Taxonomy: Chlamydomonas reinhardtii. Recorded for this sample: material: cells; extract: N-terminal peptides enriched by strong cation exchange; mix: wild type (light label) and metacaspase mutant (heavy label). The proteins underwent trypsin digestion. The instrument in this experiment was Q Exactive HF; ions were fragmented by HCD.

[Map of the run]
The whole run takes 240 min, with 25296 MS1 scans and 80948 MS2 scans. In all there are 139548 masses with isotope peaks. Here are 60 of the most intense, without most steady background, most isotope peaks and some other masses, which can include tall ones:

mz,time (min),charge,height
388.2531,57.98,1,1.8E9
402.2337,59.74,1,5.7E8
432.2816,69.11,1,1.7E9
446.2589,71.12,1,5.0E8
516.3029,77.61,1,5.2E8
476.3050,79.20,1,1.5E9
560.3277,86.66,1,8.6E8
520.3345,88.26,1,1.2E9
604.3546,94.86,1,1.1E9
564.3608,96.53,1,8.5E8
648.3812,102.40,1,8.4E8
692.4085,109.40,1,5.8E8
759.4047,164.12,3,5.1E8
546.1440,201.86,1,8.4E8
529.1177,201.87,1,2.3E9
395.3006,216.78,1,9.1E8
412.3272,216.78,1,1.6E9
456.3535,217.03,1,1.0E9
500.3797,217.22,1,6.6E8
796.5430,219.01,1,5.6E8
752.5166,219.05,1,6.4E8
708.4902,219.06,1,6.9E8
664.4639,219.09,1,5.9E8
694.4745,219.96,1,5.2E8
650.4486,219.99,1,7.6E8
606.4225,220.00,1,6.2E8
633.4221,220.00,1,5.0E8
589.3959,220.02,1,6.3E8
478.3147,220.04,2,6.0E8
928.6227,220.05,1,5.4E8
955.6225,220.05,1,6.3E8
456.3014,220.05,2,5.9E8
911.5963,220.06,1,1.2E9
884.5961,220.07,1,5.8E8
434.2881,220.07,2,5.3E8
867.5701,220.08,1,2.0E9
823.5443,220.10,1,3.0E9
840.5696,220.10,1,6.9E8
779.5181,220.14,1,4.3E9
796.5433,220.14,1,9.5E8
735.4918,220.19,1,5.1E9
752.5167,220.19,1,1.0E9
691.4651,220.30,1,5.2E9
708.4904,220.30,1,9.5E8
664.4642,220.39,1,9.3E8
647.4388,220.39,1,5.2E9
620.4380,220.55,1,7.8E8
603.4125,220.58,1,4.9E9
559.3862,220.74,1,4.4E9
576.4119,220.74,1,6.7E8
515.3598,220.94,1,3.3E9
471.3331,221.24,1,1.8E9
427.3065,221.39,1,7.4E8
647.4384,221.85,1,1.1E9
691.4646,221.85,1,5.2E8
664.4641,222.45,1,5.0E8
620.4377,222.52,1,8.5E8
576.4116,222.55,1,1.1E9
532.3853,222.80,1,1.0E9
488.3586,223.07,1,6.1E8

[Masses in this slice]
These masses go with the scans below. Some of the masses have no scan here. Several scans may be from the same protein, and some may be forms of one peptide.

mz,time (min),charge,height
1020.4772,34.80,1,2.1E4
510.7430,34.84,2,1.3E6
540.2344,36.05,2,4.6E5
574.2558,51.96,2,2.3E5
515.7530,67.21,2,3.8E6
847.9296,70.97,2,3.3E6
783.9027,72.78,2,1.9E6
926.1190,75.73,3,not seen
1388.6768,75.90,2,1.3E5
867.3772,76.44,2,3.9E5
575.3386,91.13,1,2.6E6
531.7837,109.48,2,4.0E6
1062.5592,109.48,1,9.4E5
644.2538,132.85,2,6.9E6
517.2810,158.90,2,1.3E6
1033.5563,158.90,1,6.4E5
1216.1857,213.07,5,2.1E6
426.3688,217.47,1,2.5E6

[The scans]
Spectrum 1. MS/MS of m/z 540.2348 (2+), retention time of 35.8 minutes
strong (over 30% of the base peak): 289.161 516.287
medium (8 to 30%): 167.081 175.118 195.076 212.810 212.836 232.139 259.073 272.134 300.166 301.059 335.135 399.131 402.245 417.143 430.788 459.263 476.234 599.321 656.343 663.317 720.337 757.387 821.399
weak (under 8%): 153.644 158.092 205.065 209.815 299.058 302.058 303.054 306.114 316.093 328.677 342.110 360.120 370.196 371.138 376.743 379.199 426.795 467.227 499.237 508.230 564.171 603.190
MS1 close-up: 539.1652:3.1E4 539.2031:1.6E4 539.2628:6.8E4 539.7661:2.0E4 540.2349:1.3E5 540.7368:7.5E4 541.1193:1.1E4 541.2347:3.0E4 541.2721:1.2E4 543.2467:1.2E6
Interpretation: (pyro)-QM(ox)TGM(ox)GGLGGR
Match confidence: 99%
Protein: AAA+ ATPase domain-containing protein (CHLRE_01g019850v5, A0A2K3E613)
Peaks accounted for:
y6 516.287
y3 289.161
b4-H2O 399.131
b2 259.073
y8-CH4SO 656.343
b4 417.143
y5 459.263
y9-CH4SO 757.387
y7-CH4SO 599.321
y7 663.317
y8 720.337
b2-CH4SO 195.076
y1 175.118
y4 402.245
y2 232.139
y3-NH3 272.134
y9 821.399
y1-NH3 158.092
b3 360.120
b3-H2O 342.110
b5 564.171
parent-CH4SO(2+) 508.230
b6-H2O 603.190
int GM(ox) 205.065

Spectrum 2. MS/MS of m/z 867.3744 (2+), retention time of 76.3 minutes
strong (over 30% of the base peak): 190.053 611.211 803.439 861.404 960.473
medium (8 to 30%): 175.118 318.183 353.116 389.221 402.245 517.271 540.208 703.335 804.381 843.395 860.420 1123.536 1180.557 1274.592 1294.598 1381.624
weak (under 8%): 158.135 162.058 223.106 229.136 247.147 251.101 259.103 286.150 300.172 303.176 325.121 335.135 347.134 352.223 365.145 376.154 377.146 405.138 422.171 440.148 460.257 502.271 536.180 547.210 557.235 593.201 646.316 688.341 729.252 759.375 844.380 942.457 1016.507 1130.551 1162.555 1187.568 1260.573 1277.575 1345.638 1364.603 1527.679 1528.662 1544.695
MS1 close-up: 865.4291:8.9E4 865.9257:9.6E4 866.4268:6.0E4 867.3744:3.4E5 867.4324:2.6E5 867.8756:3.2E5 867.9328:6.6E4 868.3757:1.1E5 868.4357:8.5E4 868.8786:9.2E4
Interpretation: (ac)-M(ox)YSNGYVGTGEDVQR
Match confidence: 99%
Protein: X-chromosome-associated protein 5 (XAP5, A0A159YK42)
Peaks accounted for:
y8 861.404
y9 960.473
b1 190.053
b5 611.211
y11 1180.557
y6 703.335
y1 175.118
y3 402.245
b2 353.116
y12 1294.598
y10 1123.536
y7 804.381
y13 1381.624
y8-H2O 843.395
y4 517.271
b3 440.148
y14 1544.695
y2 303.176
b5-CH4SO 547.210
y8-NH3 844.380
int YS-CO 223.106
y12-NH3 1277.575
y13-NH3 1364.603
int YSN-H2O 347.134
int YSN 365.145
int YS 251.101
y9-H2O 942.457
int SNG 259.103
a1 162.058
y14-NH3 1527.679
b5-H2O 593.201
b4-H2O 536.180
int NGY 335.135
y5 646.316
y11-H2O 1162.555
a2 325.121
y2-NH3 286.150

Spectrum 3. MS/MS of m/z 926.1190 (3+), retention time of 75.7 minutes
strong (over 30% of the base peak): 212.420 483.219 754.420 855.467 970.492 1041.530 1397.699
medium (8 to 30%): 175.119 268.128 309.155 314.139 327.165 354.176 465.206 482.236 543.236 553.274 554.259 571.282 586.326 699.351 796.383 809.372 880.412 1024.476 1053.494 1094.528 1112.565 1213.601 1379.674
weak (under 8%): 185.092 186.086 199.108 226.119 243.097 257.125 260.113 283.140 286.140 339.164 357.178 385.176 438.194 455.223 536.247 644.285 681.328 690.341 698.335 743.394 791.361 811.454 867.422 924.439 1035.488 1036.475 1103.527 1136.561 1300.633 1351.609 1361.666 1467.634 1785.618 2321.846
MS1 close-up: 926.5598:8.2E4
Interpretation: SVGGAQAPGAGAEPTQPSTAADTPAPTAAAR
Match confidence: 90%
Protein: Uncharacterized protein (CHLRE_06g280050v5, A0A2K3DPK1)
Peaks accounted for:
y8 754.420
y15 1397.699
y9 855.467
y10 970.492
b6-NH3 483.219
y11 1041.530
b16 1379.674
y12 1112.565
b13 1053.494
int PTQ 327.165
b7-H2O 553.274
b7 571.282
y6 586.326
int PST-H2O 268.128
y1 175.119
b5-H2O 354.176
y24-H2O(2+) 1094.528
b7-NH3 554.259
int PTQ-H2O 309.155
y15(2+) 699.351
y13 1213.601
b10 796.383
b6-H2O 482.236
int PSTAAD 543.236
y14 1300.633
b4-H2O 283.140
y24(2+) 1103.527
b13-NH3 1036.475
y15-H2O(2+) 690.341
b3-H2O 226.119
b12 924.439
int PS 185.092
int PST 286.140
b13-H2O 1035.488
int PT 199.108
int PSTA 357.178
int GGA 186.086
int GAQ 257.125

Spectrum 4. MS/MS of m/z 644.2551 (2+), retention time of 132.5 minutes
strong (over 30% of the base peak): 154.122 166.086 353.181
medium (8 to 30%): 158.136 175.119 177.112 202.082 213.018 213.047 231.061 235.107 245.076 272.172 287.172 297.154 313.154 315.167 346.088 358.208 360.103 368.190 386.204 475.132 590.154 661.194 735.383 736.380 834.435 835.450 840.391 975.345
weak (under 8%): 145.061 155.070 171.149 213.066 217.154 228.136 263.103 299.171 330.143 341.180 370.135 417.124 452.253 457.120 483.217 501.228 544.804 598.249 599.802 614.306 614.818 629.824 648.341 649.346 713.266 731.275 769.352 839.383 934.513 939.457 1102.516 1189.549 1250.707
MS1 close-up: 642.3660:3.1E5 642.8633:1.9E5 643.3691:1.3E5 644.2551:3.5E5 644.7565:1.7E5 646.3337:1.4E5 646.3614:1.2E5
Interpretation: SGGLADDDEDFF
Match confidence: 99%
Protein: Uncharacterized protein (CHLRE_10g452450v5, A0A2K3DB95)
Peaks accounted for:
y1 166.086
a4 287.172
b3 202.082
b4 315.167
y2 313.154
int DDE 360.103
b5 386.204
int DDDE 475.132
b5-H2O 368.190
b10 975.345
a5 358.208
int DDD 346.088
b4-H2O 297.154
int ADDD 417.124
b6 501.228
b6-H2O 483.217
b2 145.061
b7-H2O 598.249
b8 731.275
int GGLA 299.171
b8-H2O 713.266
int GGL 228.136

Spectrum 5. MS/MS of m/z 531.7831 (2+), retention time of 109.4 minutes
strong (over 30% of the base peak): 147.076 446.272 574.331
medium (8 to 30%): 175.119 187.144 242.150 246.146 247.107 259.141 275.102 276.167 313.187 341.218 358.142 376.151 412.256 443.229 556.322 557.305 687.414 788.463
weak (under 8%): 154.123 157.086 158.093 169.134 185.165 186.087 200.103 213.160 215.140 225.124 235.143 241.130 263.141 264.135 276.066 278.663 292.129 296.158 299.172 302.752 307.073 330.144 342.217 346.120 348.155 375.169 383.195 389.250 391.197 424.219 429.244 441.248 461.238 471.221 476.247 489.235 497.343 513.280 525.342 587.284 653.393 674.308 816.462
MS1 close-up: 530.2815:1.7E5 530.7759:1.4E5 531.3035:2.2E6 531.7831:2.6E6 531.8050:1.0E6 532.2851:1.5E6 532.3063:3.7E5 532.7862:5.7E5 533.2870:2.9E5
Interpretation: (pyro)-QYTIQGLTR
Match confidence: 99%
Protein: Uncharacterized protein (CHLRE_16g685573v5, A8JBB0)
Peaks accounted for:
y5 574.331
y4 446.272
y5-NH3 557.305
int TI-CO 187.144
b3 376.151
y1 175.119
y2 276.167
y6 687.414
int IQGL 412.256
a2 247.107
int IQ 242.150
y2-NH3 259.141
b3-H2O 358.142
y5-H2O 556.322
y7 788.463
b2 275.102
a4 461.238
int TI 215.140
y5-H2O(2+) 278.663
y3 389.250
y1-NH3 158.093
int QG 186.087
b4-H2O 471.221
b4 489.235
int IQG 299.172
a3 348.155
b6 674.308
y4-NH3 429.244

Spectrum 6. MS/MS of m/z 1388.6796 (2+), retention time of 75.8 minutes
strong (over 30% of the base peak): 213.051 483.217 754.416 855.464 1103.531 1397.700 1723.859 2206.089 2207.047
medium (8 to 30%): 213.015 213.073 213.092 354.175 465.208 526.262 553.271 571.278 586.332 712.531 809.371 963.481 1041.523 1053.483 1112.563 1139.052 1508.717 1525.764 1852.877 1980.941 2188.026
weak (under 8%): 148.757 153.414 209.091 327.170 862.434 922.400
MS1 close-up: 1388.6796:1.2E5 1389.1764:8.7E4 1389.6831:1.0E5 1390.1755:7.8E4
The same neutral mass as scan 3, at another charge and at about the same time. Shared peaks include scan 3's b13, y6, y8, y9, y11, y12, y15 and y24(2+).
Interpretation: SVGGAQAPGAGAEPTQPSTAADTPAPTAAAR
Match confidence: 90%
Protein: Uncharacterized protein (CHLRE_06g280050v5, A0A2K3DPK1)
Peaks accounted for:
y15 1397.700
y18 1723.859
y24 2206.089
y9 855.464
y24(2+) 1103.531
b6-NH3 483.217
y8 754.416
y21 1980.941
b7-H2O 553.271
y6 586.332
y12 1112.563
b7 571.278
b5-H2O 354.175
y25(2+) 1139.052
y11 1041.523
b13 1053.483
y16 1525.764
y24-H2O 2188.026
y19 1852.877
y16-NH3 1508.717
y18(2+) 862.434

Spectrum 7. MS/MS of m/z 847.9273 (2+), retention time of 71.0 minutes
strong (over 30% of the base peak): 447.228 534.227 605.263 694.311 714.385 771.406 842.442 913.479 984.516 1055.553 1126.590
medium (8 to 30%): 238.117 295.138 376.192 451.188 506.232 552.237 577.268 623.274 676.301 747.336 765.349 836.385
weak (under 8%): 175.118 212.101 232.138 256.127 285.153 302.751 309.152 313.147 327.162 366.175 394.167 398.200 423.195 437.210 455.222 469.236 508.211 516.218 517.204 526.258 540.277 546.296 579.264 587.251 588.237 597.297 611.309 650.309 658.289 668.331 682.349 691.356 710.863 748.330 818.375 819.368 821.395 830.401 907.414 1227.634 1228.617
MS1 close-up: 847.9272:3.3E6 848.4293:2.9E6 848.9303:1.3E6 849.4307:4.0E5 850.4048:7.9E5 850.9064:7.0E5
Interpretation: QQGPGTAAAAAGPAVAGSGR
Match confidence: 99%
Protein: Coenzyme Q-binding protein COQ10 START domain-containing protein (CHLRE_09g400627v5, A0A2K3DEZ2)
Peaks accounted for:
y9 771.406
y11 913.479
y10 842.442
y13 1055.553
y12 984.516
y14 1126.590
y5 447.228
y8 714.385
b8-NH3 694.311
b6-NH3 552.237
b9-NH3 765.349
b7-NH3 623.274
y4 376.192
b5-NH3 451.188
int PGT-H2O 238.117
b10-NH3 836.385
y15 1227.634
y6 546.296
int PGTAA 398.200
int GPGT 313.147
y1 175.118
int PGTAAA 469.236
y2 232.138
int PGT 256.127
y17-H2O(2+) 682.349
b11-NH3 907.414
y17(2+) 691.356
int AAAA 285.153
int GPG 212.101
b4-NH3 394.167
y18-H2O(2+) 710.863
int PGTA 327.162

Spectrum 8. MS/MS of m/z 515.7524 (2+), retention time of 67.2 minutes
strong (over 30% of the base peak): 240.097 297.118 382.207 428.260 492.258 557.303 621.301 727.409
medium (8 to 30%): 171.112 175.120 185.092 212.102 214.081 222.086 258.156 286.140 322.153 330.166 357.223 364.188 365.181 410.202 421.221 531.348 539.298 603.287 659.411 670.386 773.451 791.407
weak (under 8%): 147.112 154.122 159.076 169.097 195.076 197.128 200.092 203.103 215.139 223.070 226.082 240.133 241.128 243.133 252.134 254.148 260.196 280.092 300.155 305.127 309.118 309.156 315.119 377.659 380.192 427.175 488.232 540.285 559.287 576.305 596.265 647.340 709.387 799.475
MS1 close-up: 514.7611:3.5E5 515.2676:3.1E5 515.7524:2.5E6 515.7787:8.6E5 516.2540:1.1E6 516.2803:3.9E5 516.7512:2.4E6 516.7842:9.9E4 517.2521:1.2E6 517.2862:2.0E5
Interpretation: (pyro)-QQGLEAVM(ox)R
Match confidence: 99%
Protein: COP-II coat subunit (CHLRE_01g035850v5, A0A2K3E722)
Peaks accounted for:
y5-CH4SO 557.303
b3 297.118
y4-CH4SO 428.260
y5 621.301
b2 240.097
y4 492.258
a4 382.207
y7-CH4SO 727.409
y1 175.120
y3 421.221
y2 322.153
y3-CH4SO 357.223
int GL 171.112
y2-CH4SO 258.156
y7 791.407
y5-H2O 603.287
a2 212.102
b4 410.202
b2-H2O 222.086
y6-CH4SO 670.386
b2-NH3 223.070
int GLE 300.155
int LE-CO 215.139
int LE 243.133
b3-NH3 280.092
y2-NH3 305.127

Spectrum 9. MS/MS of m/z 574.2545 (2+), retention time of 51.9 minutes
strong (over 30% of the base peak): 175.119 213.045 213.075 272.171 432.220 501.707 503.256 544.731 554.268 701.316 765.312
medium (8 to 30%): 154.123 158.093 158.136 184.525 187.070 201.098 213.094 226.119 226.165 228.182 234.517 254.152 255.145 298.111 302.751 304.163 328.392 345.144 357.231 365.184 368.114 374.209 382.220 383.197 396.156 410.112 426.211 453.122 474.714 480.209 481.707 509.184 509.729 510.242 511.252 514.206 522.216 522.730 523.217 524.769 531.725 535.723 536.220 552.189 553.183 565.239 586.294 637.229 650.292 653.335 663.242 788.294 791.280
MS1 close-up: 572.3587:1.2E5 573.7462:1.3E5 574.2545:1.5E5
Interpretation: (pyro)-QGLTDM(ox)AGAER
Match confidence: 99%
Protein: PHD-type domain-containing protein (CHLRE_05g247000v5, A0A2K3DS27)
Peaks accounted for:
y1 175.119
y4 432.220
y7-CH4SO 701.316
y5 503.256
y7 765.312
y6 650.292
y6-CH4SO 586.294
y1-NH3 158.093
b4-H2O 365.184
b5-H2O 480.209
y10-H2O(2+) 509.729
a3 254.152
y2 304.163

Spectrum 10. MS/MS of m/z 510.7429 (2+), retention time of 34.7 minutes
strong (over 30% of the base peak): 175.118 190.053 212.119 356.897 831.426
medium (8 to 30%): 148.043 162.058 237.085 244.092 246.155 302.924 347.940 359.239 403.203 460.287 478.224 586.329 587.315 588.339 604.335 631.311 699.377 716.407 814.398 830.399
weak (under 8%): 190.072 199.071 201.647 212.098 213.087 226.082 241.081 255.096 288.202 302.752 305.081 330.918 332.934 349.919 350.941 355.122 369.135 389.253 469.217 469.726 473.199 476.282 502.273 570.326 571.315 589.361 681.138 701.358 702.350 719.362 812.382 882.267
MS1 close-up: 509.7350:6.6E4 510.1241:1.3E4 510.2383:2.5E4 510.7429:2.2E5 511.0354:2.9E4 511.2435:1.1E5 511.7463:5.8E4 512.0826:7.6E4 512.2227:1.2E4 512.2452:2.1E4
Interpretation: (ac)-M(ox)DQQTIAR
Match confidence: 99%
Protein: Uncharacterized protein (CHLRE_06g270600v5, A0A2K3DNA3)
Peaks accounted for:
b1 190.053
y7 831.426
y1 175.118
y5 588.339
y6 716.407
y4 460.287
y2 246.155
y6-NH3 699.377
a1 162.058
y7-NH3 814.398
int DQ 244.092
y3 359.239
b2-CH4SO 241.081
y5-NH3 571.315
int DQQT 473.199
b2 305.081

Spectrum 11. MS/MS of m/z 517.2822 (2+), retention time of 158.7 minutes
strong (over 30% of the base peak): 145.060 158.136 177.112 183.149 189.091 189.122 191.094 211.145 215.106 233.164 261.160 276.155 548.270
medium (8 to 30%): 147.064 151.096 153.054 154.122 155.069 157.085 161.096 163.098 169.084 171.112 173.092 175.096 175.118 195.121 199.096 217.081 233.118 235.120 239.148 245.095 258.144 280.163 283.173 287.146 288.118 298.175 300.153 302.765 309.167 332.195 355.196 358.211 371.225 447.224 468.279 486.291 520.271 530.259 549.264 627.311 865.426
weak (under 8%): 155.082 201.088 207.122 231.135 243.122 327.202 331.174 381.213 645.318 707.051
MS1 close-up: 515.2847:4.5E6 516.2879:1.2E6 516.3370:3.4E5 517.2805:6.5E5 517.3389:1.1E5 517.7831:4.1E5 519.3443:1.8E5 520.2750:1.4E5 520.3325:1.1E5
Interpretation: FLADTPLSGL
Match confidence: 99%
Protein: Carboxypeptidase (CHLRE_17g746597v5, A0A2K3CS44)
Peaks accounted for:
y2 189.122
a2 233.164
y3 276.155
b2 261.160
b5 548.270
y5 486.291
int PLS 298.175
int ADT 288.118
y5-H2O 468.279
int PLS-H2O 280.163
b5-H2O 530.259
b6-H2O 627.311
int LAD 300.153
y2-H2O 171.112
int PLSG 355.196
y4-H2O 371.225
b3 332.195
y3-H2O 258.144
a5 520.271
b4 447.224
b6 645.318

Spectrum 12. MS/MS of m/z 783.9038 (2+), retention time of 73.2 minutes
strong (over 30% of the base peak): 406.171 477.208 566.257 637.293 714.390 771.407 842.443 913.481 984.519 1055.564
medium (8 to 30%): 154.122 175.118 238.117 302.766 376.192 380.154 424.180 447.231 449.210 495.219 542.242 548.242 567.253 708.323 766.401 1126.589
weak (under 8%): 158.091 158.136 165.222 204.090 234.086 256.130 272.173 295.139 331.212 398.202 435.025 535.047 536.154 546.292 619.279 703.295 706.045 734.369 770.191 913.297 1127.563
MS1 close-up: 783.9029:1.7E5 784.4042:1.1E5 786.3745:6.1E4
Against scan 7, the neutral mass is about 128.05 Da lighter. Recurring here: that scan's y6, y8, y9, y10, y11, y12, y13 and y14.
Interpretation: QGPGTAAAAAGPAVAGSGR
Match confidence: 99%
Protein: Coenzyme Q-binding protein COQ10 START domain-containing protein (CHLRE_09g400627v5, A0A2K3DEZ2)
Peaks accounted for:
y9 771.407
y10 842.443
y12 984.519
y11 913.481
b7-NH3 566.257
y13 1055.564
b8-NH3 637.293
y8 714.390
y1 175.118
y5 447.231
y14 1126.589
b9-NH3 708.323
b6-NH3 495.219
b5-NH3 424.180
int PGT-H2O 238.117
y4 376.192
a2 158.091
y6 546.292
int PGTAA 398.202
int PGT 256.130

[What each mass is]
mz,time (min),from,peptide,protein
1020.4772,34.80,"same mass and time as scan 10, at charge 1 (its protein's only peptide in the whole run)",(ac)-M(ox)DQQTIAR,Uncharacterized protein (A0A2K3DNA3) (rests on one peptide)
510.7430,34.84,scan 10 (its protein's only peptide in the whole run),(ac)-M(ox)DQQTIAR,Uncharacterized protein (A0A2K3DNA3) (rests on one peptide)
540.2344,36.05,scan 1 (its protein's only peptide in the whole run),(pyro)-QM(ox)TGM(ox)GGLGGR,AAA+ ATPase domain-containing protein (A0A2K3E613) (rests on one peptide)
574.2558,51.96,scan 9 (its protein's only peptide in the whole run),(pyro)-QGLTDM(ox)AGAER,PHD-type domain-containing protein (A0A2K3DS27) (rests on one peptide)
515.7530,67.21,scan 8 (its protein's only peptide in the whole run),(pyro)-QQGLEAVM(ox)R,COP-II coat subunit (A0A2K3E722) (rests on one peptide)
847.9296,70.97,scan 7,QQGPGTAAAAAGPAVAGSGR,Coenzyme Q-binding protein COQ10 START domain-containing protein (A0A2K3DEZ2)
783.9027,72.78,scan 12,QGPGTAAAAAGPAVAGSGR,Coenzyme Q-binding protein COQ10 START domain-containing protein (A0A2K3DEZ2)
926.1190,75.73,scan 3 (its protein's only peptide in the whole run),SVGGAQAPGAGAEPTQPSTAADTPAPTAAAR,Uncharacterized protein (A0A2K3DPK1) (rests on one peptide)
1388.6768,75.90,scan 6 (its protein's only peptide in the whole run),SVGGAQAPGAGAEPTQPSTAADTPAPTAAAR,Uncharacterized protein (A0A2K3DPK1) (rests on one peptide)
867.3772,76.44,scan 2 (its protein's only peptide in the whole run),(ac)-M(ox)YSNGYVGTGEDVQR,XAP5 (rests on one peptide)
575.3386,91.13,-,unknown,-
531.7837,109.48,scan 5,(pyro)-QYTIQGLTR,Uncharacterized protein (A8JBB0)
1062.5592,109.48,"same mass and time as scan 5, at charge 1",(pyro)-QYTIQGLTR,Uncharacterized protein (A8JBB0)
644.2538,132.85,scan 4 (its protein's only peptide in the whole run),SGGLADDDEDFF,Uncharacterized protein (A0A2K3DB95) (rests on one peptide)
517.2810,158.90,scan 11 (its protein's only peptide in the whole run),FLADTPLSGL,Carboxypeptidase (A0A2K3CS44) (rests on one peptide)
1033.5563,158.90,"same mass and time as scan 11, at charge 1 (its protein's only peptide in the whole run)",FLADTPLSGL,Carboxypeptidase (A0A2K3CS44) (rests on one peptide)
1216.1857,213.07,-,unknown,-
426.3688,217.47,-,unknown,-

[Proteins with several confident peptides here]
- Scans 7 and 12: 2 peptides of Coenzyme Q-binding protein COQ10 START domain-containing protein (CHLRE_09g400627v5, A0A2K3DEZ2). These scans cover residues 339-358 of its 414 residues.